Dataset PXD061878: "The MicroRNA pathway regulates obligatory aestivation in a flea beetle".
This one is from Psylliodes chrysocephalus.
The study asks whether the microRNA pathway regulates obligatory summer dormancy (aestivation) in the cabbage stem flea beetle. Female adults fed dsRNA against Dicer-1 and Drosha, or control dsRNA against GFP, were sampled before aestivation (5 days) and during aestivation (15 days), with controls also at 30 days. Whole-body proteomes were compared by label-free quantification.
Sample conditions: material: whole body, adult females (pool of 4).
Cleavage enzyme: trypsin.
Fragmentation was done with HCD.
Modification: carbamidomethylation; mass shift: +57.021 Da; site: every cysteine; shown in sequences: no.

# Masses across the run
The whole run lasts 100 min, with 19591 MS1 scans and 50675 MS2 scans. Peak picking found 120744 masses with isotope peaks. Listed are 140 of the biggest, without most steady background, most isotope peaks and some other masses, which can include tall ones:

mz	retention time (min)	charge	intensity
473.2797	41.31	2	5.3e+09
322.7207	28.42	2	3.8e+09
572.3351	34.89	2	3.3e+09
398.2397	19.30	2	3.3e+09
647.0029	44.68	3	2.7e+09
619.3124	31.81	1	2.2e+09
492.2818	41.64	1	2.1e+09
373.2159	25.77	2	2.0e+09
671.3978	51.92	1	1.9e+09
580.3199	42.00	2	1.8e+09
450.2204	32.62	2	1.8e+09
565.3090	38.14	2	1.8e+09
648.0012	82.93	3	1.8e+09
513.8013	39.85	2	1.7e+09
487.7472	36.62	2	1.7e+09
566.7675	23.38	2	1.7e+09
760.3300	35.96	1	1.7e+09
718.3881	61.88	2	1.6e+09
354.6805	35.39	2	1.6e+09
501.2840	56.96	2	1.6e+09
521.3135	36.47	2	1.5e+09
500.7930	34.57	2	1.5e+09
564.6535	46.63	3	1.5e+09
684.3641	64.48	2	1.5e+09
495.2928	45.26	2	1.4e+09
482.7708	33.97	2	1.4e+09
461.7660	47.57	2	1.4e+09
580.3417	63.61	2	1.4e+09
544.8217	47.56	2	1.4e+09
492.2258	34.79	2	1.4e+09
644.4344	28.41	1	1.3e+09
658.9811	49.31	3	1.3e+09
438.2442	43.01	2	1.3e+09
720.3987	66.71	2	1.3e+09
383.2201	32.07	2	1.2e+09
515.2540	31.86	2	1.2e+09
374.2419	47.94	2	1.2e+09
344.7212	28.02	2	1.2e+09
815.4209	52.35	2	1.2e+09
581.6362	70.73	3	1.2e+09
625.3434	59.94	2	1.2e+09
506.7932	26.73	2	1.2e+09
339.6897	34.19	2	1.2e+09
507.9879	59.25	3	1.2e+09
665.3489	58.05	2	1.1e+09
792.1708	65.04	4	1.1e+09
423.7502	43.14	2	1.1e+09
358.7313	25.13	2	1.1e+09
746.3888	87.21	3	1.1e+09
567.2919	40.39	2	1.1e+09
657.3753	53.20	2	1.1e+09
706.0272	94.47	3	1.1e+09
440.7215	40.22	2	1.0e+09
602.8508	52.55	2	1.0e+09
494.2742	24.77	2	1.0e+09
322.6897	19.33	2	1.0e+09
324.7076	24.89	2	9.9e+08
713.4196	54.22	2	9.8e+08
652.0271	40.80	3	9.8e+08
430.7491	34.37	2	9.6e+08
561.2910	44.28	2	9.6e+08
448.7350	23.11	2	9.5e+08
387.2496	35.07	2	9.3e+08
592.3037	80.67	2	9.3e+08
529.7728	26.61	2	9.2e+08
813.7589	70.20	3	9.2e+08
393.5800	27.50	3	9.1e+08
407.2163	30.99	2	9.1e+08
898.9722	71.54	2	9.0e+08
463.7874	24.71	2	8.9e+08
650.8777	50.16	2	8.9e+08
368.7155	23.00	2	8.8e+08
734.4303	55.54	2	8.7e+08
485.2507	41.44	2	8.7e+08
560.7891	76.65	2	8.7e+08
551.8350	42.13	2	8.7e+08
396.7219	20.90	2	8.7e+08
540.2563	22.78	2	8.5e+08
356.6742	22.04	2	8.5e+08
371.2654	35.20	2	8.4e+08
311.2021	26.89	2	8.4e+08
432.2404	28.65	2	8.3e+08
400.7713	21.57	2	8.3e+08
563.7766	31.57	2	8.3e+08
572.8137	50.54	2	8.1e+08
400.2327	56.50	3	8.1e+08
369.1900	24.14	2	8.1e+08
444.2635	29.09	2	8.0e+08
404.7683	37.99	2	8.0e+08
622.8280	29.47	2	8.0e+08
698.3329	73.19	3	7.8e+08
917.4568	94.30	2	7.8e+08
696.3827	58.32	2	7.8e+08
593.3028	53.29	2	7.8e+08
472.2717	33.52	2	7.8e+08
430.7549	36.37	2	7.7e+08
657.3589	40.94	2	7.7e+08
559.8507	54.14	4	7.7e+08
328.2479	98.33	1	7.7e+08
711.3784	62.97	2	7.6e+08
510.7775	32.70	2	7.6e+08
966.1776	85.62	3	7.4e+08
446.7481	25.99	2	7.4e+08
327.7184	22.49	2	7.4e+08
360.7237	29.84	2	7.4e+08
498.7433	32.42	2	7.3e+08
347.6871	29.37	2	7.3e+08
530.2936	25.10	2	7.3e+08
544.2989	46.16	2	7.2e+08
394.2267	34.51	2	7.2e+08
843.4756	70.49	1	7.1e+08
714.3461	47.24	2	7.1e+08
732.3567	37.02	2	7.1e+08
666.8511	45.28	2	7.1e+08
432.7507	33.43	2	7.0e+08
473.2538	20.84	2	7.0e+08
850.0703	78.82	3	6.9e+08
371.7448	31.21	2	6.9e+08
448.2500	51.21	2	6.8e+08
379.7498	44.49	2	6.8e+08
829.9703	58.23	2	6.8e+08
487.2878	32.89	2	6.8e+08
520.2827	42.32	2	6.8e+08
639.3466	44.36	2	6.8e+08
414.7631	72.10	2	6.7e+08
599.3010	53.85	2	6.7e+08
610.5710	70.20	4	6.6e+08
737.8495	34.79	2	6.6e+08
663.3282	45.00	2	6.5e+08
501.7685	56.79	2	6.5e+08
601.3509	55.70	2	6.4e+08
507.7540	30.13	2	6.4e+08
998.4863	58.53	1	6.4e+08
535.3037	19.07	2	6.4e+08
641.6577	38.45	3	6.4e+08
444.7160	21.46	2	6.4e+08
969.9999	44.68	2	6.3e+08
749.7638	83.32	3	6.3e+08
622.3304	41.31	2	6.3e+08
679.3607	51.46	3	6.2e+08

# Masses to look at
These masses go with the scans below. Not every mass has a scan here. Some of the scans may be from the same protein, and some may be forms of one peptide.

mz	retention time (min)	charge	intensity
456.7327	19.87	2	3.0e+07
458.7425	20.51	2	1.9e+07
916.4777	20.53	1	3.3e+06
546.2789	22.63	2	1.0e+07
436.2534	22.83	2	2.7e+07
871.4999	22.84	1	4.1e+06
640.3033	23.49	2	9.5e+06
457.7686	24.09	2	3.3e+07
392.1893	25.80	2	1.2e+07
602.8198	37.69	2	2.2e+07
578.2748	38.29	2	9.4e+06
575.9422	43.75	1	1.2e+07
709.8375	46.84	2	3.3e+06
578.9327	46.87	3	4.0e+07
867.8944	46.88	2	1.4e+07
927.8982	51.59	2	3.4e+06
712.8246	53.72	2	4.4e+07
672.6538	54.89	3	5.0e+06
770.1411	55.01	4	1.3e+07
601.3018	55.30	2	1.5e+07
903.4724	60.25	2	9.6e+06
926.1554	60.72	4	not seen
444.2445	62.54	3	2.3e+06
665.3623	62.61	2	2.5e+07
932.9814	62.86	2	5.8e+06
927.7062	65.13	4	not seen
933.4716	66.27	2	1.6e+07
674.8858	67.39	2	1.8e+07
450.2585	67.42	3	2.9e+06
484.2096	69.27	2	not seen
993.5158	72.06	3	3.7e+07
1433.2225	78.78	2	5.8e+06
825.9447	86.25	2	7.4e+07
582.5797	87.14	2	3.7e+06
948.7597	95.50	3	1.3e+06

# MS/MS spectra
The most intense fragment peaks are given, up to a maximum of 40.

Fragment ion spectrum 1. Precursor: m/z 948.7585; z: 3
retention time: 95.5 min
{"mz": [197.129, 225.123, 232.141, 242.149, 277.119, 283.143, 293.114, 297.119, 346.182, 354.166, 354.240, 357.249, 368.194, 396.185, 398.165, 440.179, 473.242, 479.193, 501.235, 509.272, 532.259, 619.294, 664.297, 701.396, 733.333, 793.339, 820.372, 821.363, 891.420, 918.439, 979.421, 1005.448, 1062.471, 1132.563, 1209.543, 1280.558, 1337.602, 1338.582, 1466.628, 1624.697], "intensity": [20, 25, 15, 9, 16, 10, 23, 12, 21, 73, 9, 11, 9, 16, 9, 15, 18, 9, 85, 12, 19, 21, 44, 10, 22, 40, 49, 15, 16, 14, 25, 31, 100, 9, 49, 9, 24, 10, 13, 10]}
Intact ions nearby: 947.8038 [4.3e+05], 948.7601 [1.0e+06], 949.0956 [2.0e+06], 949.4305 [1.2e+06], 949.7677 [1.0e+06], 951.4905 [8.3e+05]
Peaks accounted for:
a2	197.13
b2	225.12
y2	232.14
LQ internal	242.15
EF internal	277.12
YE internal	293.11
y3	346.18
b3	354.17
EFY internal	440.18
a4	473.24
YEW internal	479.19
b4	501.24
y4	532.26
y5	619.29
b5	664.30
y6	733.33
b6	793.34
y7	820.37
y8	891.42
b7	979.42
y10	1005.45
y11	1062.47
y12	1209.54
y13	1280.56
y14	1337.60
y15	1466.63
y17	1624.70
Peptide: [-17.0265]-QIEFYEWLQSAEGAFGGGASNSWNGR (99%)
Protein: Glycoside hydrolase family protein 48 (PSYICH_LOCUS14187, A0A9P0DCZ3)

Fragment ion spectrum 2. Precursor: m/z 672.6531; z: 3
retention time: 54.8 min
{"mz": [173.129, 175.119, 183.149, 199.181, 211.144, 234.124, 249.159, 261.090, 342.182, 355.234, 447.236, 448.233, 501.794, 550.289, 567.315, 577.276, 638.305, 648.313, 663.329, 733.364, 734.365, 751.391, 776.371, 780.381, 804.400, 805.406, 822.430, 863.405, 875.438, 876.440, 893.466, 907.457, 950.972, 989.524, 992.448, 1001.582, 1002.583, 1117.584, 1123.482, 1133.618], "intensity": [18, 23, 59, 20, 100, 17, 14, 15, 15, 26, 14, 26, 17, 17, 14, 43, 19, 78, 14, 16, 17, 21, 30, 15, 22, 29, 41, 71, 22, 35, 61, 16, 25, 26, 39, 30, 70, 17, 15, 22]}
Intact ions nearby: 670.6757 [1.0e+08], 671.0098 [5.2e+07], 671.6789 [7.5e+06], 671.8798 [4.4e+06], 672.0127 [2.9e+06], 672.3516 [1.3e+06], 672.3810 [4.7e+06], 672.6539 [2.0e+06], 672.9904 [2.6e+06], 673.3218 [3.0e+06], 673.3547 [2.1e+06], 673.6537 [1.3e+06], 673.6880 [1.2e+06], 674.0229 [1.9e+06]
Peaks accounted for:
y1	175.12
ME internal	261.09
GLLA internal	355.23
b9 2+	447.24
y3	448.23
y4	577.28
b6	638.31
y5	648.31
b7	751.39
y6	776.37
b8	822.43
y7	863.41
b9	893.47
y8	992.45
y9	1123.48
Peptide: GIHCGLLAAMESQAECLR (99%)
Protein: D-beta-hydroxybutyrate dehydrogenase, mitochondrial (PSYICH_LOCUS14225, A0A9P0GFN1)

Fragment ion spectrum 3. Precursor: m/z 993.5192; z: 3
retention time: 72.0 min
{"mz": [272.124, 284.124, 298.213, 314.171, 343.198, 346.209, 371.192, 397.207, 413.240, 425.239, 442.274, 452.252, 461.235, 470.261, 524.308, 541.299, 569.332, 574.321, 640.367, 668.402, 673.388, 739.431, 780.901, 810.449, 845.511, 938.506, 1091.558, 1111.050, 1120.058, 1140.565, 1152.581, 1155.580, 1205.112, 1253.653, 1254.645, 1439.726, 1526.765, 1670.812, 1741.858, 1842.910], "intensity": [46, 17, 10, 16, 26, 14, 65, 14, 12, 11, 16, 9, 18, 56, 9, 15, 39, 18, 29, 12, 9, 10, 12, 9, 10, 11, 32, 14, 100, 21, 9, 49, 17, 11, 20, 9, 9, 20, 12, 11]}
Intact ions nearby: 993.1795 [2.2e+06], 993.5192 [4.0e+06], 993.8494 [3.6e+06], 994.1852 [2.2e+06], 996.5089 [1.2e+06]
Peaks accounted for:
b3	272.12
PGE internal	284.12
VVV internal	298.21
VDV internal	314.17
a4	343.20
y3	346.21
b4	371.19
PGEL internal	397.21
VDVV internal	413.24
b5-H2O	452.25
y4	461.24
b5	470.26
b6	569.33
y5	574.32
b7	668.40
y6	673.39
b8	739.43
y7	810.45
y8	938.51
y21-H2O 2+	1111.05
y21 2+	1120.06
y10	1140.57
y22 2+	1155.58
y23 2+	1205.11
y11	1253.65
y24 2+	1254.65
y12	1439.73
y13	1526.77
y15	1670.81
y16	1741.86
y17	1842.91
Peptide: GVDVVVVAPGELTAGSSWLSDQHVIDQAK with an M+1 precursor (99%)
Protein: D-beta-hydroxybutyrate dehydrogenase, mitochondrial (PSYICH_LOCUS14225, A0A9P0GFN1)

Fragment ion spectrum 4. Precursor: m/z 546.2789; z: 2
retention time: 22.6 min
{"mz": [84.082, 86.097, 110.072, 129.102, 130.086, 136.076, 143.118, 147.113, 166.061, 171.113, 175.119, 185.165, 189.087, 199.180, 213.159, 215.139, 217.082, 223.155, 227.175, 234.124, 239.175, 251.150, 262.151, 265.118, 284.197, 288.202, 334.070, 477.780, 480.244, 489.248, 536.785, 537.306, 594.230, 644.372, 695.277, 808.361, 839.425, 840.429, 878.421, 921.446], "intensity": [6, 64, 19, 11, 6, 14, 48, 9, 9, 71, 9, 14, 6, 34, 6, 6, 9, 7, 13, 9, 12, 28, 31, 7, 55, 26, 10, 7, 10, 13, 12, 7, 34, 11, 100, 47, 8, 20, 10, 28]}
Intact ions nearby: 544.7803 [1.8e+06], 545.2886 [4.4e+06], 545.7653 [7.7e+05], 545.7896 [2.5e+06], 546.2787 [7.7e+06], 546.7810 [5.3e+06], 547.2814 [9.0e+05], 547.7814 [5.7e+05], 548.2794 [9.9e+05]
Peaks accounted for:
immonium L/I	86.10
a2	143.12
b2	171.11
y1	175.12
VL-CO internal	185.17
LI-CO internal	199.18
VL internal	213.16
IT internal	215.14
LI internal	227.18
y2	262.15
b3	284.20
y5	594.23
y6	695.28
y7	808.36
y8	921.45
Peptide: AVLITGCDSR (99%)
Protein: D-beta-hydroxybutyrate dehydrogenase, mitochondrial (PSYICH_LOCUS14225, A0A9P0GFN1)

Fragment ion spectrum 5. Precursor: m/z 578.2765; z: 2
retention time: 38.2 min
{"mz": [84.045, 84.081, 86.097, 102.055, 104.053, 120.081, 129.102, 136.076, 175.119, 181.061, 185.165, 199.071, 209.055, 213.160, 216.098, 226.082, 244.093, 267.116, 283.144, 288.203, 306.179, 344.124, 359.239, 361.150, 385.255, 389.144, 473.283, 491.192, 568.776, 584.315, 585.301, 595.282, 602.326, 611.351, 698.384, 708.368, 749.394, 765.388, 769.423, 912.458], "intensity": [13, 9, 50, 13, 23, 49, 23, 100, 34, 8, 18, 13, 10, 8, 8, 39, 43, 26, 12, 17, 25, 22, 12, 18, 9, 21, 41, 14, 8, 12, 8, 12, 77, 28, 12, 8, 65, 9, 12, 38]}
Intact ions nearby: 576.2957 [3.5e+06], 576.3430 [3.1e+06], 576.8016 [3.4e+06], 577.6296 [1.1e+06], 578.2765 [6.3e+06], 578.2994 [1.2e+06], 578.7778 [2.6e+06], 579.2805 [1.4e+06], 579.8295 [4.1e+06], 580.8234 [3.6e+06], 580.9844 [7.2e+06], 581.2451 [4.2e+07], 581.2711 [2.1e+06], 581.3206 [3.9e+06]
Peaks accounted for:
immonium E-H2O	84.05
immonium L/I	86.10
a1	102.06
immonium F	120.08
immonium Y	136.08
y1	175.12
a2	216.10
b2-H2O	226.08
b2	244.09
y2	288.20
y3	359.24
b3-H2O	389.14
y4	473.28
y5-H2O	584.32
y5-NH3	585.30
y5	602.33
y6	749.39
y7	912.46
Peptide: ENYFENALR (99%)
Protein: D-beta-hydroxybutyrate dehydrogenase, mitochondrial (PSYICH_LOCUS14225, A0A9P0GFN1)

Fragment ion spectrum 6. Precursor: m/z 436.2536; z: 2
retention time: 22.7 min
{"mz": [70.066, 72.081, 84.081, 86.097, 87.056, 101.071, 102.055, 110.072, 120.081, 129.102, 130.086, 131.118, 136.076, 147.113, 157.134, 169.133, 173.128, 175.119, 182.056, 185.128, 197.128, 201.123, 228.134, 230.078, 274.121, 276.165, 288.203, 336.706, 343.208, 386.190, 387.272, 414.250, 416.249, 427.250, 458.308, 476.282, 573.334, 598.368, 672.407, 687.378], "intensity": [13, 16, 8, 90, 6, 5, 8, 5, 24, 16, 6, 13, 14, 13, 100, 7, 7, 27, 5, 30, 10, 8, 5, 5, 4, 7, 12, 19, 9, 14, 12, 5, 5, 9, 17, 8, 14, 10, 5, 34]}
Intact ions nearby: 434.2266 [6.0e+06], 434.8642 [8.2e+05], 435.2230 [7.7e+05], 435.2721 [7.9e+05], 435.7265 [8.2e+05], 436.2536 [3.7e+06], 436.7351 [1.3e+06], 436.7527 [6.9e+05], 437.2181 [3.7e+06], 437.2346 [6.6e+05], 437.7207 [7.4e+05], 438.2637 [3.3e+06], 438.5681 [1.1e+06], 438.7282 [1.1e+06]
Peaks accounted for:
immonium V	72.08
immonium L/I	86.10
immonium N	87.06
a2	157.13
y1	175.12
b2	185.13
LN internal	228.13
ND internal	230.08
y2	288.20
y3	387.27
precursor-H2O 2+	427.25
y4	458.31
y5	573.33
y6	687.38
Peptide: ALNDAVIR (99%)
Protein: D-beta-hydroxybutyrate dehydrogenase, mitochondrial (PSYICH_LOCUS14225, A0A9P0GFN1)

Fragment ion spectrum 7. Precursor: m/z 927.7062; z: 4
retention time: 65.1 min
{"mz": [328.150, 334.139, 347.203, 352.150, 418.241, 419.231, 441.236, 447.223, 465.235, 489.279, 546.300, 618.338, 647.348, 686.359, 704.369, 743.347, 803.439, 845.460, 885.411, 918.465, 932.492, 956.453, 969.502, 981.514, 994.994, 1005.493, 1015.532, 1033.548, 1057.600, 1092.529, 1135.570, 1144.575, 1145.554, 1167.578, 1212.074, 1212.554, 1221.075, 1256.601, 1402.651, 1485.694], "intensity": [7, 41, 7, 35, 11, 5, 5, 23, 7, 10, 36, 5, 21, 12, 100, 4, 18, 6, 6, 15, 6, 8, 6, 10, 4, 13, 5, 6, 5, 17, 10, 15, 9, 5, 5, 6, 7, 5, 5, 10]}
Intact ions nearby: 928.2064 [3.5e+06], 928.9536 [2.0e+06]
Peaks accounted for:
PET internal	328.15
b3-H2O	334.14
y3	347.20
b3	352.15
y4	418.24
TLPE internal	441.24
b4-H2O	447.22
b4	465.24
y5	489.28
y6	546.30
PGNLHV internal	618.34
y7	647.35
y8-H2O	686.36
y8	704.37
y9	803.44
y10	918.47
y11	1005.49
y12	1092.53
y23-H2O 2+	1135.57
y23 2+	1144.58
b22-H2O 2+	1167.58
Peptide: SYTLPETLSWNGAPGNLHVSVQTYSSDVGTGAATAR (90%)
Protein: Glycoside hydrolase family protein 48 (PSYICH_LOCUS14187, A0A9P0DCZ3)

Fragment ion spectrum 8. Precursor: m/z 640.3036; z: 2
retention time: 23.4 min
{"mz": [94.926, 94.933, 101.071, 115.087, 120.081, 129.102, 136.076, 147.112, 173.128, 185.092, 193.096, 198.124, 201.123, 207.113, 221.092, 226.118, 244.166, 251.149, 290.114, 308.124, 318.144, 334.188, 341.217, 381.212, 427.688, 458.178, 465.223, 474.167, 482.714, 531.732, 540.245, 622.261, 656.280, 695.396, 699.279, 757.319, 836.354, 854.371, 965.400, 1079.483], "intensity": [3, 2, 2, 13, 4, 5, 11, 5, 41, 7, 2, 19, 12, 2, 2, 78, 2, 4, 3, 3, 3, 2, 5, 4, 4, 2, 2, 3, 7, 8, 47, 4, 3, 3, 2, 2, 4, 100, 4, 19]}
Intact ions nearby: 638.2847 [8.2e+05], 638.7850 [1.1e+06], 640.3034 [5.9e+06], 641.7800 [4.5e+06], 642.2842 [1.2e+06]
Peaks accounted for:
immonium Q	101.07
immonium F	120.08
y1-H2O	129.10
y1	147.11
a2	173.13
PQ-CO internal	198.12
b2	201.12
PQ internal	226.12
y3	381.21
y7 2+	427.69
PTCD internal	474.17
y8-H2O 2+	482.71
y9-NH3 2+	531.73
y9 2+	540.25
PQPTCD internal	699.28
y6	757.32
y7-H2O	836.35
y7	854.37
y8-NH3	965.40
y9	1079.48
Peptide: TVPQPTCDSFK (99%)
Protein: Glycoside hydrolase family protein 48 (PSYICH_LOCUS14187, A0A9P0DCZ3)

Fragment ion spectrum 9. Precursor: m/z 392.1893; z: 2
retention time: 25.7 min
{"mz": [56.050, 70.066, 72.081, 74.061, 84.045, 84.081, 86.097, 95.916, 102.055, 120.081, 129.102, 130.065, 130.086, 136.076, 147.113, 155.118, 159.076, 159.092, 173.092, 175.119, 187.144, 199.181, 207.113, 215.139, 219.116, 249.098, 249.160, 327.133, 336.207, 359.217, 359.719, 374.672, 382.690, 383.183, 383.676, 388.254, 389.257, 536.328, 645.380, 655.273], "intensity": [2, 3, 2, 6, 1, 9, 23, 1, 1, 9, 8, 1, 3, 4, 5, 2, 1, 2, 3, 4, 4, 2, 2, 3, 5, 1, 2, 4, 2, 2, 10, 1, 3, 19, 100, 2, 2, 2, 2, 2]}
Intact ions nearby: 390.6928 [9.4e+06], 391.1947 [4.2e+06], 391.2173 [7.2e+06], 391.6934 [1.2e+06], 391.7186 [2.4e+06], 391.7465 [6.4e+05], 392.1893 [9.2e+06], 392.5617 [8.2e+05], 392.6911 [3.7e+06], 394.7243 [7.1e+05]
Peaks accounted for: no assignments
Peptide: unidentified

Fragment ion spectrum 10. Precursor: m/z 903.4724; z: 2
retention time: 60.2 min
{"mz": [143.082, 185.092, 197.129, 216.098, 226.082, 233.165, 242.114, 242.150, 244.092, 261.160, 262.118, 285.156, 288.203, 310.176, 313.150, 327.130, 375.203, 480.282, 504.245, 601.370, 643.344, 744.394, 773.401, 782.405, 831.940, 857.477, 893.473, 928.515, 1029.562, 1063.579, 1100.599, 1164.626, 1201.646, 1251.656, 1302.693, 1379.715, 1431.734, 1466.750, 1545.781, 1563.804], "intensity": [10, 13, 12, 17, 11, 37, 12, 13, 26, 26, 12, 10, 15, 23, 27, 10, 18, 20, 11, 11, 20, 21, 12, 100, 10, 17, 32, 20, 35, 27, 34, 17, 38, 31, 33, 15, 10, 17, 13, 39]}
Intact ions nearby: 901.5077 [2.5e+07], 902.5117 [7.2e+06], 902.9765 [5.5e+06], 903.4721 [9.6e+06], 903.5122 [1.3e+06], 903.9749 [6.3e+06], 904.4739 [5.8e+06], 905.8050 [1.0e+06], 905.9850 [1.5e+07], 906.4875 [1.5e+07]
Peaks accounted for: no assignments
Peptide: no confident match

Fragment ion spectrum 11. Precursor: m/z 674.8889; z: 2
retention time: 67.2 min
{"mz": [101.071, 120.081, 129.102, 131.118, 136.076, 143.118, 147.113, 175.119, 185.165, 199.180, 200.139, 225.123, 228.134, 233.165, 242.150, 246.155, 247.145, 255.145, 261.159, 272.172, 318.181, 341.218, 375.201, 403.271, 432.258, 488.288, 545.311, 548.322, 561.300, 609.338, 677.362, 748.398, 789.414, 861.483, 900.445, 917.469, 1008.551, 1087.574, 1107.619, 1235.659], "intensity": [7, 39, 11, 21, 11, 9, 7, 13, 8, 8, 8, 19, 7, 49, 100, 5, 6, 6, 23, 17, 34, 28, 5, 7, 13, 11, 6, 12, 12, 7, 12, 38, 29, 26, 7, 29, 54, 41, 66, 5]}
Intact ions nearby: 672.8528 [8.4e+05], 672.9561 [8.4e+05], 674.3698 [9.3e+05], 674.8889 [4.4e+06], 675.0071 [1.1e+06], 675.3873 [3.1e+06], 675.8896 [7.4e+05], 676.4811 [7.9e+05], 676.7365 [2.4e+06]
Peaks accounted for:
immonium Q	101.07
immonium F	120.08
immonium Y	136.08
y1	175.12
QV-CO internal	200.14
b2-NH3	225.12
QV internal	228.13
b2	242.15
VF internal	247.15
y2-NH3	255.15
y2	272.17
b3	341.22
QVF internal	375.20
b4	488.29
y9-H2O 2+	545.31
y4	548.32
y10-H2O 2+	609.34
y5	677.36
y6	748.40
y7	861.48
y8	1008.55
y9	1107.62
Peptide: IQVFIAEYLPR (90%)
Protein: D-beta-hydroxybutyrate dehydrogenase, mitochondrial (PSYICH_LOCUS14225, A0A9P0GFN1)
Likely co-fragmented peptide: IFGLQDLESVAR [z=2] - y2 246.16, b2 261.16, b3 318.18, y4 432.26, y5 561.30, y7 789.41, y8 917.47, y10 1087.57

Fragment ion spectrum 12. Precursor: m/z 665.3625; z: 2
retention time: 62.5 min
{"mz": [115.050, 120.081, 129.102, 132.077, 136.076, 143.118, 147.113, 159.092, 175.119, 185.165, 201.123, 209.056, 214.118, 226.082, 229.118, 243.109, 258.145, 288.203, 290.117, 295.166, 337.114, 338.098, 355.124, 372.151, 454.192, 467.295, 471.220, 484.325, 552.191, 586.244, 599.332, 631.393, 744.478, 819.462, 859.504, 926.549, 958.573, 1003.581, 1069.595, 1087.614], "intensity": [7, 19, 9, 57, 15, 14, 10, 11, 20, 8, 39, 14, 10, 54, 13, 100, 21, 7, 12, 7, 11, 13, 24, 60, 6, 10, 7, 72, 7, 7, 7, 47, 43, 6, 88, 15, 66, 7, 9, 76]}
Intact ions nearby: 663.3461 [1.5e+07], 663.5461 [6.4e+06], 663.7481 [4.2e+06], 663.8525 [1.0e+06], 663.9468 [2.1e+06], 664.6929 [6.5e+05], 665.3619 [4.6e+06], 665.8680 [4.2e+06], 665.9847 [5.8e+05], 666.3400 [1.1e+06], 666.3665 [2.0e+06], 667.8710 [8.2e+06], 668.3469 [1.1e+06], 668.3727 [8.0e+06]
Peaks accounted for:
immonium F	120.08
y1	175.12
EV-CO internal	201.12
b2-NH3	226.08
EV internal	229.12
b2	243.11
y2	288.20
b3-NH3	355.12
b3	372.15
b4-NH3	454.19
y4-NH3	467.30
b4	471.22
y4	484.33
b5	586.24
y10-H2O 2+	599.33
y5	631.39
y6	744.48
y7	859.50
y8	958.57
y9-H2O	1069.60
y9	1087.61
Peptide: NQEVDLFPVLR (99%)
Protein: D-beta-hydroxybutyrate dehydrogenase, mitochondrial (PSYICH_LOCUS14225, A0A9P0GFN1)

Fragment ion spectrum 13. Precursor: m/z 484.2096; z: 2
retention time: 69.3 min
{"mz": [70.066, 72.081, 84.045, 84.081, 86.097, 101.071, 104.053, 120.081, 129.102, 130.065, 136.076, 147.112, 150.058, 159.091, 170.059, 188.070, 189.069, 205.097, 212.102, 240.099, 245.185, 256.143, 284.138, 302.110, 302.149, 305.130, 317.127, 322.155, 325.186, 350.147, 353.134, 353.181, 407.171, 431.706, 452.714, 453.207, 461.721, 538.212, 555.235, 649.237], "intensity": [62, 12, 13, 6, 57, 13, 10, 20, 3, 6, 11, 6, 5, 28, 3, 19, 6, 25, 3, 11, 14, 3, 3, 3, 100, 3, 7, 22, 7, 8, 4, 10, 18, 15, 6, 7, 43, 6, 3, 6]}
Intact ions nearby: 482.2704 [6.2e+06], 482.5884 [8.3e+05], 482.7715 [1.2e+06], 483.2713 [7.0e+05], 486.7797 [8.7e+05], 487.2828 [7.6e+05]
Peaks accounted for:
immonium P	70.07
immonium Q-NH3	84.05
immonium Q	101.07
immonium M	104.05
immonium Y	136.08
immonium W	159.09
GM internal	189.07
y1	205.10
y2-H2O	284.14
y2	302.15
GMQ internal	317.13
a2	322.16
b2	350.15
b3	407.17
b4	538.21
b5-NH3	649.24
Peptide: WYGMQPW (98%)
Protein: Glycoside hydrolase family protein 48 (PSYICH_LOCUS14187, A0A9P0DCZ3)

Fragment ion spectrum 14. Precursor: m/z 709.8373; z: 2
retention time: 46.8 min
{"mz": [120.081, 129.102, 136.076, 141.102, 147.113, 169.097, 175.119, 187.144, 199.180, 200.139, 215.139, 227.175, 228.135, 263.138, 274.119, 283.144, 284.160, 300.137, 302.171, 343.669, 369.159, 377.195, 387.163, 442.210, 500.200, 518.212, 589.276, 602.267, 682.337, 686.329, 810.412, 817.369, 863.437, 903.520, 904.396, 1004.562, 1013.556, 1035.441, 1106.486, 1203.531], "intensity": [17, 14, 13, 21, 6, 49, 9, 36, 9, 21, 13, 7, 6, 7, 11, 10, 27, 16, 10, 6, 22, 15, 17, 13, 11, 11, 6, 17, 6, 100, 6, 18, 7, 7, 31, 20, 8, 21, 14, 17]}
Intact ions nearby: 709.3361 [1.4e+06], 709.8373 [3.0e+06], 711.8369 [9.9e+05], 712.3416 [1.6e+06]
Peaks accounted for:
PA-CO internal	141.10
PA internal	169.10
y1	175.12
a2	187.14
b2	215.14
PAM internal	300.14
y6 2+	343.67
y3	377.20
PAMSM internal	518.21
y5	589.28
y11 2+	602.27
y6	686.33
y7	817.37
y8	904.40
y9	1035.44
y10	1106.49
y11	1203.53
Peptide: TLPAMSMPPDAMR with an M+1 precursor (99%)
Protein: D-beta-hydroxybutyrate dehydrogenase, mitochondrial (PSYICH_LOCUS14225, A0A9P0GFN1)

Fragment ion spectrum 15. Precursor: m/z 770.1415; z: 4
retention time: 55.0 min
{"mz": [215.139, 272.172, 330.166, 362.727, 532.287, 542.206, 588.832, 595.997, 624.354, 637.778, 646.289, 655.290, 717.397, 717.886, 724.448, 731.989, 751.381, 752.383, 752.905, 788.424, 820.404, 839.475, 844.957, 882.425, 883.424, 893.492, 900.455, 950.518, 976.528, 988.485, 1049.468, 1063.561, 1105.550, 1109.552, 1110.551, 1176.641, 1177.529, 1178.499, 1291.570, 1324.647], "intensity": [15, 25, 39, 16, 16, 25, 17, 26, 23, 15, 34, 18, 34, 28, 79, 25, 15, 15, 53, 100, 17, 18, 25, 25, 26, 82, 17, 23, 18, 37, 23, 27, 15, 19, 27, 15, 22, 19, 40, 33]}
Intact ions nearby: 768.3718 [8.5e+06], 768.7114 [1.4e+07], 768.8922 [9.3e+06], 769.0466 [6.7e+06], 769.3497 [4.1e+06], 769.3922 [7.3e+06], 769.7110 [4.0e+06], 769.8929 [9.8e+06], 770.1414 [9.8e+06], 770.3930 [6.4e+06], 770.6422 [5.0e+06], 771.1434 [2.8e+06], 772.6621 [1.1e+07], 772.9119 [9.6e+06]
Peaks accounted for:
y2	272.17
y6 2+	362.73
y9 2+	532.29
y10 2+	588.83
y16 3+	596.00
b12-NH3 2+	637.78
b12 2+	646.29
y6	724.45
y13 2+	752.91
y14 2+	788.42
y7	839.48
y15 2+	844.96
y16 2+	893.49
y17 2+	950.52
y8	976.53
y27 3+	988.49
b10	1049.47
y9	1063.56
y10	1176.64
b11	1177.53
b12	1291.57
Peptide: IGDSTAHFGYQNPLAAWALSHDPNLKPR with an M+1 precursor (99%)
Protein: Glycoside hydrolase family protein 48 (PSYICH_LOCUS14187, A0A9P0DCZ3)

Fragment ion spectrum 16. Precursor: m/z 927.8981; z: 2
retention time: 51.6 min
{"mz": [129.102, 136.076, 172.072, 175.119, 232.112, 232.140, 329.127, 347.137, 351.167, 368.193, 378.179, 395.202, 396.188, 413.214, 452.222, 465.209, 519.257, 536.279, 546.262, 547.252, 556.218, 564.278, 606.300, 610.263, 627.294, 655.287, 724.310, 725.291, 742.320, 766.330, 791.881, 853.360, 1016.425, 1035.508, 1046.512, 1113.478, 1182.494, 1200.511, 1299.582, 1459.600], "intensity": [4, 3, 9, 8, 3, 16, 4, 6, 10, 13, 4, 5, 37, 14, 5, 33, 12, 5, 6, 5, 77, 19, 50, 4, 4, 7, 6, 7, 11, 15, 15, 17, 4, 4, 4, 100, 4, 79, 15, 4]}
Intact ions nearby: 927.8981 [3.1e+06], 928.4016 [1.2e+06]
Peaks accounted for:
immonium Y	136.08
GN internal	172.07
y1	175.12
y2	232.14
CVS-H2O internal	329.13
CVS internal	347.14
a4	368.19
b4-H2O	378.18
y3	395.20
b4	396.19
y4	452.22
b5	556.22
y6	606.30
a6	627.29
b6	655.29
b7-H2O	724.31
b7-NH3	725.29
b7	742.32
y7	766.33
y8	853.36
y9	1016.43
y10	1113.48
y11-H2O	1182.49
y11	1200.51
y12	1299.58
y13	1459.60
Peptide: [-17.0265]-QIGNCVSPYSCPGGYGR (99%)
Protein: Glycoside hydrolase family protein 48 (PSYICH_LOCUS14187, A0A9P0DCZ3)

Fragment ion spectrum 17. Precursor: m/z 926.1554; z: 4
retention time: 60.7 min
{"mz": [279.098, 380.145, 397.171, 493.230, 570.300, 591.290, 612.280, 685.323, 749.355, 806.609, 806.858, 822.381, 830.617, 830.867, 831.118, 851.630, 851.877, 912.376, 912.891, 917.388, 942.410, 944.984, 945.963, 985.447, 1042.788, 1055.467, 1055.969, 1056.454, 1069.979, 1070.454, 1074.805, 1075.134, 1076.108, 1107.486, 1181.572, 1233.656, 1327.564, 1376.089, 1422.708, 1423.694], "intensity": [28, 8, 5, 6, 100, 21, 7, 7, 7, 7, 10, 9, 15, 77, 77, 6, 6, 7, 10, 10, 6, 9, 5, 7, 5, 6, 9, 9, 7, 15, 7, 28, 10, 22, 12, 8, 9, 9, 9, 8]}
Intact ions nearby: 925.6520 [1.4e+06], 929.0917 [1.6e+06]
Peaks accounted for:
b2	279.10
b3	380.15
PPSD internal	397.17
y8 2+	493.23
y5	570.30
y10 2+	591.29
PVYHD internal	612.28
y6	685.32
y7	822.38
y28 4+	830.62
y28 4+ iso1	830.87
y28 4+ iso2	831.12
y8	985.45
y17 2+	1055.47
y17 2+ iso1	1055.97
y27 3+	1074.81
y27 3+ iso1	1075.13
y10	1181.57
Peptide: YDTPPSDVSQNTFHGMFYDWEPVYHDPPSNR with an M+3 precursor (85%)
Protein: Glycoside hydrolase family protein 48 (PSYICH_LOCUS14187, A0A9P0DCZ3)

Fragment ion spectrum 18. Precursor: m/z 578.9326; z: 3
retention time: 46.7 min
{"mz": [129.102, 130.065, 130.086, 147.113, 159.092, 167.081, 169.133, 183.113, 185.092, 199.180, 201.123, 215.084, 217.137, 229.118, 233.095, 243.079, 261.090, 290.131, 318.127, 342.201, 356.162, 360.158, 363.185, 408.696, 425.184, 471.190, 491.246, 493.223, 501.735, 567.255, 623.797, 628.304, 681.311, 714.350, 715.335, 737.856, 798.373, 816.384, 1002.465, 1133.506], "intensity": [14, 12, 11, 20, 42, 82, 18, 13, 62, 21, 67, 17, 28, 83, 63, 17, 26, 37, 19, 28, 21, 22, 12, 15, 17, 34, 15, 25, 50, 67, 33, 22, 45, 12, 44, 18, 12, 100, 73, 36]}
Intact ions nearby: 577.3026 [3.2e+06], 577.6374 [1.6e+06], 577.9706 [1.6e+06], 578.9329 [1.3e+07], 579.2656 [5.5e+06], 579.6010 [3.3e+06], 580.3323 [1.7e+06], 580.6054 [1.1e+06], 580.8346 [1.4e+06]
Peaks accounted for:
y1-H2O	129.10
y1-NH3	130.09
y1	147.11
immonium W	159.09
LD-CO internal	201.12
LD internal	229.12
a2	233.10
b2-H2O	243.08
b2	261.09
MW-CO internal	290.13
MW internal	318.13
LDI internal	342.20
b3-H2O	356.16
MLD internal	360.16
y3	363.19
y7 2+	408.70
b4-H2O	471.19
y4	491.25
y8-NH3 2+	493.22
y8 2+	501.74
y9 2+	567.26
y10 2+	623.80
y5	628.30
y11 2+	681.31
y6	715.34
y12 2+	737.86
y7-H2O	798.37
y7	816.38
y8	1002.47
y9	1133.51
Peptide: EMLDIMWTSHQTDK (99%)
Protein: Glycoside hydrolase family protein 48 (PSYICH_LOCUS14187, A0A9P0DCZ3)

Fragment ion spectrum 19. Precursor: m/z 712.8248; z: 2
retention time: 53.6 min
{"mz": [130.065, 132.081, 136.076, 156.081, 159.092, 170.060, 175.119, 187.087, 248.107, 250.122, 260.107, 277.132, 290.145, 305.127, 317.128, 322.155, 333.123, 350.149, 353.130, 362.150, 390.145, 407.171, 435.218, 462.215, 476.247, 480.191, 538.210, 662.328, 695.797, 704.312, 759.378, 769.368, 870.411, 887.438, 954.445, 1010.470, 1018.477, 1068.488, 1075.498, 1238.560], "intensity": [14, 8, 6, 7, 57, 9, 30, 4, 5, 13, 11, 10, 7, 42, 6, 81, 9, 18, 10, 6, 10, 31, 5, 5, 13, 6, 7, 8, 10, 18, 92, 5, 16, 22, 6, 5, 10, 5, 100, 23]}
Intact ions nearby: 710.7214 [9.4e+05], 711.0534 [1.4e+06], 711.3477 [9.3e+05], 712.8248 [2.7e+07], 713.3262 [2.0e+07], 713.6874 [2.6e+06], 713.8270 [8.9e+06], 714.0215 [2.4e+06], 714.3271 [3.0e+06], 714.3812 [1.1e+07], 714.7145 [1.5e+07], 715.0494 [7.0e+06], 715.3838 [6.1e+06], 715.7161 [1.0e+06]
Relative to scan 13, this peptide measures about 457.23 Da heavier. Shared peaks include that scan's b2, b3 and b4. Shifted by that mass: that scan's y1 to 662.33 (y5 here), y2 to 759.38 (y6 here).
Peaks accounted for:
immonium Y	136.08
immonium W	159.09
y1	175.12
MQ internal	260.11
y2	290.15
GMQ internal	317.13
a2	322.16
b2	350.15
b3	407.17
y7-H2O 2+	435.22
y4	476.25
YGMQ internal	480.19
b4	538.21
y5	662.33
precursor-NH3 2+	704.31
y6	759.38
y7-NH3	870.41
y7	887.44
y8	1018.48
y9	1075.50
y10	1238.56
Peptide: WYGMQPWSVDR (99%)
Protein: Glycoside hydrolase family protein 48 (PSYICH_LOCUS14187, A0A9P0DCZ3)

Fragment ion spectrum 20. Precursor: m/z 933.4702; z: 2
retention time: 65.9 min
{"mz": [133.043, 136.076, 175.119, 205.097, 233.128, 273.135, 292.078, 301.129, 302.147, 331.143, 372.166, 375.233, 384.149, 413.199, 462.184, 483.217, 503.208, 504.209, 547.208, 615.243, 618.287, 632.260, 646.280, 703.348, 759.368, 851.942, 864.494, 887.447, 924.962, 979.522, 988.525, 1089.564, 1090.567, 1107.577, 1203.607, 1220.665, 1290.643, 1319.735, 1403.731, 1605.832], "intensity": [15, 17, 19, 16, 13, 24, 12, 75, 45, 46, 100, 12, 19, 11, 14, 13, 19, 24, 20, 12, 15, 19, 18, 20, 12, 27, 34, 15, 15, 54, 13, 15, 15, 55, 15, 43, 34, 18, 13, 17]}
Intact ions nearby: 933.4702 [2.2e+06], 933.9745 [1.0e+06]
Peaks accounted for:
immonium Y	136.08
y1	175.12
a2	233.13
y3	375.23
PNGD internal	384.15
PNGDV internal	483.22
a6	618.29
b6	646.28
b7	759.37
y16 2+	851.94
y8	864.49
precursor-NH3 2+	924.96
y9	979.52
y10-H2O	1089.56
y10-H2O iso1	1090.57
y10	1107.58
y11	1220.67
y12	1319.74
y15	1605.83
Peptide: YPNGDVIQN[+0.9840]GATFLSIR (99%)
Protein: Glycoside hydrolase family protein 48 (PSYICH_LOCUS14187, A0A9P0DCZ3)

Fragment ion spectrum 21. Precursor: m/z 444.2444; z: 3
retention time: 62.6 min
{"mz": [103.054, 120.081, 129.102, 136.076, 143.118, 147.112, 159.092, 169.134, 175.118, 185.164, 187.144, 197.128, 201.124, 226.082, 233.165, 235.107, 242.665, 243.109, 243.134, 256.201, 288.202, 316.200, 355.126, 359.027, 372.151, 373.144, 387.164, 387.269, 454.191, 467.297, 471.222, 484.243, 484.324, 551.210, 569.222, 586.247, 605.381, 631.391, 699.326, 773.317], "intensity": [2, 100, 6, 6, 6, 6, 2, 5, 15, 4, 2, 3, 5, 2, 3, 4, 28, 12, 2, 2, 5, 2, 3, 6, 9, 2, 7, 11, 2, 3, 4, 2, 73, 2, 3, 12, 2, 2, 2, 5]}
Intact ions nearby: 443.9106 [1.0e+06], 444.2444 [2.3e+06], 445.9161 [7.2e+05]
Peaks accounted for:
immonium F	120.08
PV-CO internal	169.13
y1	175.12
PV internal	197.13
b2-NH3	226.08
y4 2+	242.67
b2	243.11
y2	288.20
y5 2+	316.20
b3-NH3	355.13
b3	372.15
y3	387.27
b4-NH3	454.19
y4-NH3	467.30
b4	471.22
y4	484.32
b5-NH3	569.22
b5	586.25
y5	631.39
b6	699.33
Peptide: NQEVDLFPVLR with an M+1 precursor (99%)
Protein: D-beta-hydroxybutyrate dehydrogenase, mitochondrial (PSYICH_LOCUS14225, A0A9P0GFN1)

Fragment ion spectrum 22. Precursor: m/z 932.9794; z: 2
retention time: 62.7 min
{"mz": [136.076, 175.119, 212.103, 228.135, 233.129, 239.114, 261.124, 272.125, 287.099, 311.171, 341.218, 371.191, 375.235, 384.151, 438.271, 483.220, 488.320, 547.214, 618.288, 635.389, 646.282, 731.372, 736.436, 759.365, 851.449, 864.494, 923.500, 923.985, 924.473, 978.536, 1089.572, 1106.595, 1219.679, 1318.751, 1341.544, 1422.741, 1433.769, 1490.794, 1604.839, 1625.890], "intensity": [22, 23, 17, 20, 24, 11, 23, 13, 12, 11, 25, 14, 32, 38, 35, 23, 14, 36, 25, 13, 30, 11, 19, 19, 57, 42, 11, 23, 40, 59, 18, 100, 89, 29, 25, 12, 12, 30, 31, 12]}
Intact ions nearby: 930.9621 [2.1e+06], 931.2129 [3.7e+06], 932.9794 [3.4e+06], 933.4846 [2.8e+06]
Relative to scan 20, this peptide measures about 0.98 Da lighter. Recurring here: scan 20's b6, b7, y1, y3 and y8. Shifted by that mass: scan 20's y9 to 978.54, y10 to 1106.60, y11 to 1219.68, y12 to 1318.75, y15 to 1604.84.
Peaks accounted for:
immonium Y	136.08
y1	175.12
PN internal	212.10
a2	233.13
b2	261.12
GDV internal	272.13
NGD internal	287.10
VIQ internal	341.22
y3	375.24
PNGD internal	384.15
PNGDV internal	483.22
y4	488.32
b5	547.21
a6	618.29
y5	635.39
b6	646.28
a7	731.37
y6	736.44
b7	759.37
y16 2+	851.45
y8	864.49
precursor-NH3 2+	924.47
y9	978.54
y10-NH3	1089.57
y10	1106.60
y11	1219.68
y12	1318.75
y13	1433.77
y14	1490.79
y15	1604.84
Peptide: YPNGDVIQNGATFLSIR (99%)
Protein: Glycoside hydrolase family protein 48 (PSYICH_LOCUS14187, A0A9P0DCZ3)

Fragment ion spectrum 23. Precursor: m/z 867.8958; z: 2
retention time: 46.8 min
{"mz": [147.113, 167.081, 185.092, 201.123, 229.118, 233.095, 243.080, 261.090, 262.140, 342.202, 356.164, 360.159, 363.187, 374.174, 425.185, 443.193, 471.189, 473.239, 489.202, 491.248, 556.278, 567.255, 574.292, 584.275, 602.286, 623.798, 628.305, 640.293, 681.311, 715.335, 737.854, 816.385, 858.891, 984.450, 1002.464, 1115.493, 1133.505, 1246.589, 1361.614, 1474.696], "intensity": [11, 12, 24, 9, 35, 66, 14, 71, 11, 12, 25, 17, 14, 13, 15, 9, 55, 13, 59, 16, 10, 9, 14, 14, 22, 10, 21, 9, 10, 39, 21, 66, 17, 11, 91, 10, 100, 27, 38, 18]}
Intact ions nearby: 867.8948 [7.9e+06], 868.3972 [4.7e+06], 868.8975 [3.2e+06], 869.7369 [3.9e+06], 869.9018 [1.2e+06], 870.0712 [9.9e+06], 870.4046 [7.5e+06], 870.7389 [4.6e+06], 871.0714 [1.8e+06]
The same neutral mass as scan 18, at another charge and at about the same time. Shared peaks include scan 18's y6, y7, y8, y9, y9 2+, y10 2+, y11 2+ and y12 2+.
Peaks accounted for:
y1	147.11
LD-CO internal	201.12
LD internal	229.12
a2	233.10
b2-H2O	243.08
b2	261.09
y2	262.14
LDI internal	342.20
b3-H2O	356.16
MLD internal	360.16
y3	363.19
b3	374.17
b4-H2O	471.19
y4-H2O	473.24
b4	489.20
y4	491.25
y9 2+	567.26
a5	574.29
b5-H2O	584.28
b5	602.29
y10 2+	623.80
y5	628.31
y11 2+	681.31
y6	715.34
y12 2+	737.85
y7	816.39
precursor-H2O 2+	858.89
y8-H2O	984.45
y8	1002.46
y9-H2O	1115.49
y9	1133.51
y10	1246.59
y11	1361.61
y12	1474.70
Peptide: EMLDIMWTSHQTDK (99%)
Protein: Glycoside hydrolase family protein 48 (PSYICH_LOCUS14187, A0A9P0DCZ3)

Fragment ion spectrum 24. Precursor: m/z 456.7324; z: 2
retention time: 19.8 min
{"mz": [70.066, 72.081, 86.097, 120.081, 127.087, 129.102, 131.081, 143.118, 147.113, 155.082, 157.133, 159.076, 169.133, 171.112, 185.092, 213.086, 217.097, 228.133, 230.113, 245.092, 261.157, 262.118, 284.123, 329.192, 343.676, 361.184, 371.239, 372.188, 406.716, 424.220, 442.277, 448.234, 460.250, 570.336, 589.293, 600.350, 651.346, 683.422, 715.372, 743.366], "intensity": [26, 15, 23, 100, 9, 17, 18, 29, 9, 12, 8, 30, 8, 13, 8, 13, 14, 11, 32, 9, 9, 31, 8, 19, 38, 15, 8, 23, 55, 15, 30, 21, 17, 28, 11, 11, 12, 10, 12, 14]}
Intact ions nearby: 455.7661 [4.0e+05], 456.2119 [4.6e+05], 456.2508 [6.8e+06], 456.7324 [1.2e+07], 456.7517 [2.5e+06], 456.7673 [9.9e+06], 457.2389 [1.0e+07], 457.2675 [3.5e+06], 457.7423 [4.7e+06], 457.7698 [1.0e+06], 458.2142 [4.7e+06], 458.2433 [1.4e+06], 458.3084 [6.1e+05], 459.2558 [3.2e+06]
Peaks accounted for:
immonium V	72.08
immonium F	120.08
y1-H2O	129.10
y1	147.11
b2-NH3	245.09
y2	261.16
b2	262.12
b3	361.18
y3	424.22
y5	651.35
Peptide: FNVQYNK (99%)
Protein: Glycoside hydrolase family protein 48 (PSYICH_LOCUS14187, A0A9P0DCZ3)

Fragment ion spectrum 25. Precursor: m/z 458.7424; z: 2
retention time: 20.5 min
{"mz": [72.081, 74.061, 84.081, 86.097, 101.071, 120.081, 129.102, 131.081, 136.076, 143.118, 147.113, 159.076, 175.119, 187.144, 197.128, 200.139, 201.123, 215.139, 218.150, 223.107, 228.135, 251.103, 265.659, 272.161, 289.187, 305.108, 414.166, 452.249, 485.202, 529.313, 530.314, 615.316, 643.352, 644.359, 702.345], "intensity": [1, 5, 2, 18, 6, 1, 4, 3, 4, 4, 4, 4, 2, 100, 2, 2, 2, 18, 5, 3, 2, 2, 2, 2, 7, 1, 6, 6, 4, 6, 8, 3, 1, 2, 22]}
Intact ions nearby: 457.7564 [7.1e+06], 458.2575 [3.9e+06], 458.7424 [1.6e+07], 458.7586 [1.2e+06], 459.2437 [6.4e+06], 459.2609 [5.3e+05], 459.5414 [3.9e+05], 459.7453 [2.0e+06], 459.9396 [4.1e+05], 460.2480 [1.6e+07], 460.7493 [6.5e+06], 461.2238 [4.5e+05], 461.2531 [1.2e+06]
Peaks accounted for:
a1	74.06
immonium K-NH3	84.08
immonium L/I	86.10
y1-H2O	129.10
immonium Y	136.08
y1	147.11
a2	187.14
b2-H2O	197.13
y2-H2O	200.14
y2-NH3	201.12
b2	215.14
y2	218.15
SY-CO internal	223.11
SY internal	251.10
y3-NH3	272.16
y3	289.19
SYY internal	414.17
y4	452.25
SYYA internal	485.20
y5	615.32
y6	702.35
Peptide: TLSYYAAK (99%)
Protein: Glycoside hydrolase family protein 48 (PSYICH_LOCUS14187, A0A9P0DCZ3)

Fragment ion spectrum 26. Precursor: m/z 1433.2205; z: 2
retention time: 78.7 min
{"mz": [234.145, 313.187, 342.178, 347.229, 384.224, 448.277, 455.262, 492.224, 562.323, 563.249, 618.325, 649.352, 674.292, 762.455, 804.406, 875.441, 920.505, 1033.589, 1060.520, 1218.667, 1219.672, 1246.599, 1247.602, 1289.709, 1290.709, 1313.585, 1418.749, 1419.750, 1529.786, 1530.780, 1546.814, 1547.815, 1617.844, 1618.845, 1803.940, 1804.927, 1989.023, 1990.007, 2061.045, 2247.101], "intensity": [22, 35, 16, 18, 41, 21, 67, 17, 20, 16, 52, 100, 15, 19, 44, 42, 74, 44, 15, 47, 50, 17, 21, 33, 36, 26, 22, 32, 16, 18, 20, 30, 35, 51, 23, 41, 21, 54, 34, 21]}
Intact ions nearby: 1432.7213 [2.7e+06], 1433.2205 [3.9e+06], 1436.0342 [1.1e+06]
Peaks accounted for:
y2	234.15
b3	313.19
y3	347.23
b4	384.22
y4	448.28
b5	455.26
AAYW internal	492.22
y5	562.32
b6	618.33
y6	649.35
b7	804.41
b8	875.44
y9	920.51
y10	1033.59
b10	1060.52
y12	1218.67
y12 iso1	1219.67
b11	1246.60
b11 iso1	1247.60
y13	1289.71
y13 iso1	1290.71
y14	1418.75
y14 iso1	1419.75
y15-NH3	1529.79
y15-NH3 iso1	1530.78
y15	1546.81
y15 iso1	1547.82
y16	1617.84
y16 iso1	1618.85
y17	1803.94
Peptide: AIQAAYWAGQWAQEAGQLGTISNTLSK with an M+2 precursor (50%); AIQAAYWAGQWAQ[+0.9840]EAGQLGTISNTLSK with an M+1 precursor (45%)
Protein: Glycoside hydrolase family protein 48 (PSYICH_LOCUS14187, A0A9P0DCZ3)

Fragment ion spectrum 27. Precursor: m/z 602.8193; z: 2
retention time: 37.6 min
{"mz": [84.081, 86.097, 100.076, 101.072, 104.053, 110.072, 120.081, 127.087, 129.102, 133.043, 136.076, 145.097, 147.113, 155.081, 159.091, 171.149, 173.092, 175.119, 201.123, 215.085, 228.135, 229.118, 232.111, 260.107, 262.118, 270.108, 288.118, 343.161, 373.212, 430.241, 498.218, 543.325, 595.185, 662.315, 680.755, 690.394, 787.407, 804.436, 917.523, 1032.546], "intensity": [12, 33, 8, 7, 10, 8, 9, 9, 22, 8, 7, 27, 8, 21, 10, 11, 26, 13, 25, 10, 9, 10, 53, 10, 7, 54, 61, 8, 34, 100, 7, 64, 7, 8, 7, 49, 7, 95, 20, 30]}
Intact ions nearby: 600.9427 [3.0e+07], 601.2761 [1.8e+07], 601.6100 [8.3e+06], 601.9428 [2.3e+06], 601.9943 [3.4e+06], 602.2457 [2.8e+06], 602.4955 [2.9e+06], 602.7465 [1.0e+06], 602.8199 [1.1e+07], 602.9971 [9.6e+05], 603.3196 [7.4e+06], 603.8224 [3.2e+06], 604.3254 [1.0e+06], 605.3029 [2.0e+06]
Peaks accounted for:
immonium L/I	86.10
immonium F	120.08
a2	145.10
b2-H2O	155.08
b2	173.09
y1	175.12
DI-CO internal	201.12
IN internal	228.14
DI internal	229.12
NF internal	262.12
b3-H2O	270.11
b3	288.12
DIN internal	343.16
y4	430.24
b5-NH3	498.22
y5	543.33
b6	662.32
y6	690.39
y7-NH3	787.41
y7	804.44
y8	917.52
y9	1032.55
Peptide: ATDINFIGPTR (99%)
Protein: D-beta-hydroxybutyrate dehydrogenase, mitochondrial (PSYICH_LOCUS14225, A0A9P0GFN1)

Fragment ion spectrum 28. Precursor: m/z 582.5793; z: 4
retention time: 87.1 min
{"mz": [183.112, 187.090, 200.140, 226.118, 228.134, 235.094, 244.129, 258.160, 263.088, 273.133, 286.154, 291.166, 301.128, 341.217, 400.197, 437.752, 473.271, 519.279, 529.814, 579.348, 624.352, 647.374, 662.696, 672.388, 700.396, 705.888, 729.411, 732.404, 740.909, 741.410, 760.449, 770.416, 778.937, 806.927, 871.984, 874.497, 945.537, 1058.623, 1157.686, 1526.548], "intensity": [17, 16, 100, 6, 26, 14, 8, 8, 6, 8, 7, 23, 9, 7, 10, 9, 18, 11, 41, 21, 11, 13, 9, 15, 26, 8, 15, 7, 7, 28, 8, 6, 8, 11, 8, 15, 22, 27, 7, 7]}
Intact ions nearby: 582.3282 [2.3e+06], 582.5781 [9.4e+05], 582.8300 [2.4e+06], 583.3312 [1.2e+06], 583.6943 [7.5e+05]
Peaks accounted for:
a2	200.14
b2	228.13
DK internal	244.13
WV-CO internal	258.16
NW-CO internal	273.13
WV internal	286.15
y3	291.17
NW internal	301.13
b3	341.22
WVN internal	400.20
y8 2+	437.75
y9 2+	473.27
y5	519.28
y10 2+	529.81
y11 2+	579.35
y16 3+	624.35
y6	647.37
y17 3+	662.70
y12 2+	672.39
y18 3+	700.40
y13 2+	729.41
y7	760.45
b6	770.42
y14 2+	778.94
y15 2+	871.98
y8	874.50
y9	945.54
y10	1058.62
y11	1157.69
Peptide: NLLDKWVNWVLANIKIDSGK with an M+1 precursor (99%)
Protein: Glycoside hydrolase family protein 48 (PSYICH_LOCUS14187, A0A9P0DCZ3)

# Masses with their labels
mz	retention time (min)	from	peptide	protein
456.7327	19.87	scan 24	FNVQYNK	Glycoside hydrolase family protein 48 (A0A9P0DCZ3)
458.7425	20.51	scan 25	TLSYYAAK	Glycoside hydrolase family protein 48 (A0A9P0DCZ3)
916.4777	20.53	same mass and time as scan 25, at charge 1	TLSYYAAK	Glycoside hydrolase family protein 48 (A0A9P0DCZ3)
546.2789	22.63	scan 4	AVLITGCDSR	D-beta-hydroxybutyrate dehydrogenase, mitochondrial (A0A9P0GFN1)
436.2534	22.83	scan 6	ALNDAVIR	D-beta-hydroxybutyrate dehydrogenase, mitochondrial (A0A9P0GFN1)
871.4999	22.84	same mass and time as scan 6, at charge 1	ALNDAVIR	D-beta-hydroxybutyrate dehydrogenase, mitochondrial (A0A9P0GFN1)
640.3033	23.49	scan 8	TVPQPTCDSFK	Glycoside hydrolase family protein 48 (A0A9P0DCZ3)
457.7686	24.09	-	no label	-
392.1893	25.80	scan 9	no label	-
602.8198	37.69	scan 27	ATDINFIGPTR	D-beta-hydroxybutyrate dehydrogenase, mitochondrial (A0A9P0GFN1)
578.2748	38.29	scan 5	ENYFENALR	D-beta-hydroxybutyrate dehydrogenase, mitochondrial (A0A9P0GFN1)
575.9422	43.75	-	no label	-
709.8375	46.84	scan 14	TLPAMSMPPDAMR with an M+1 precursor	D-beta-hydroxybutyrate dehydrogenase, mitochondrial (A0A9P0GFN1)
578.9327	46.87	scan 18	EMLDIMWTSHQTDK	Glycoside hydrolase family protein 48 (A0A9P0DCZ3)
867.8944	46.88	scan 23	EMLDIMWTSHQTDK	Glycoside hydrolase family protein 48 (A0A9P0DCZ3)
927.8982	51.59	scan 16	[-17.0265]-QIGNCVSPYSCPGGYGR	Glycoside hydrolase family protein 48 (A0A9P0DCZ3)
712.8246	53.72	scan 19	WYGMQPWSVDR	Glycoside hydrolase family protein 48 (A0A9P0DCZ3)
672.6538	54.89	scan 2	GIHCGLLAAMESQAECLR	D-beta-hydroxybutyrate dehydrogenase, mitochondrial (A0A9P0GFN1)
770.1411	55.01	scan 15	IGDSTAHFGYQNPLAAWALSHDPNLKPR with an M+1 precursor	Glycoside hydrolase family protein 48 (A0A9P0DCZ3)
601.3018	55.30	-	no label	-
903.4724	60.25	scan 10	no label	-
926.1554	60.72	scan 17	YDTPPSDVSQNTFHGMFYDWEPVYHDPPSNR with an M+3 precursor	Glycoside hydrolase family protein 48 (A0A9P0DCZ3)
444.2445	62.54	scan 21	NQEVDLFPVLR with an M+1 precursor	D-beta-hydroxybutyrate dehydrogenase, mitochondrial (A0A9P0GFN1)
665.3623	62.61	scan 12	NQEVDLFPVLR	D-beta-hydroxybutyrate dehydrogenase, mitochondrial (A0A9P0GFN1)
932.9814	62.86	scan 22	YPNGDVIQNGATFLSIR	Glycoside hydrolase family protein 48 (A0A9P0DCZ3)
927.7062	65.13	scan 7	SYTLPETLSWNGAPGNLHVSVQTYSSDVGTGAATAR	Glycoside hydrolase family protein 48 (A0A9P0DCZ3)
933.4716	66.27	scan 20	YPNGDVIQN[+0.9840]GATFLSIR	Glycoside hydrolase family protein 48 (A0A9P0DCZ3)
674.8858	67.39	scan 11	IQVFIAEYLPR	D-beta-hydroxybutyrate dehydrogenase, mitochondrial (A0A9P0GFN1)
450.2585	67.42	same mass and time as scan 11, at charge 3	IQVFIAEYLPR	D-beta-hydroxybutyrate dehydrogenase, mitochondrial (A0A9P0GFN1)
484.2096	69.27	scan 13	WYGMQPW	Glycoside hydrolase family protein 48 (A0A9P0DCZ3)
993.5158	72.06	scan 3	GVDVVVVAPGELTAGSSWLSDQHVIDQAK with an M+1 precursor	D-beta-hydroxybutyrate dehydrogenase, mitochondrial (A0A9P0GFN1)
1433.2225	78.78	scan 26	AIQAAYWAGQWAQEAGQLGTISNTLSK with an M+2 precursor (uncertain)	Glycoside hydrolase family protein 48 (A0A9P0DCZ3)
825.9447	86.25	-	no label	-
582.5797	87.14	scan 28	NLLDKWVNWVLANIKIDSGK with an M+1 precursor	Glycoside hydrolase family protein 48 (A0A9P0DCZ3)
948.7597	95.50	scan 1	[-17.0265]-QIEFYEWLQSAEGAFGGGASNSWNGR	Glycoside hydrolase family protein 48 (A0A9P0DCZ3)

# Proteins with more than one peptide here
- Scans 1, 7, 8, 13, 15, 16, 17, 18, 19, 20, 22, 23, 24, 25, 26 and 28: 14 peptides of Glycoside hydrolase family protein 48 (PSYICH_LOCUS14187, A0A9P0DCZ3). These scans cover residues 24-30, 204-214, 247-273, 292-308, 335-362, 377-444, 459-522, 534-547 and 575-591 of its 639 residues.
- Scans 2, 3, 4, 5, 6, 11, 12, 14, 21 and 27: 9 peptides of D-beta-hydroxybutyrate dehydrogenase, mitochondrial (PSYICH_LOCUS14225, A0A9P0GFN1). These scans cover residues 13-25, 115-124, 221-231, 263-280, 287-315, 331-339, 347-365 and 381-391 of its 399 residues.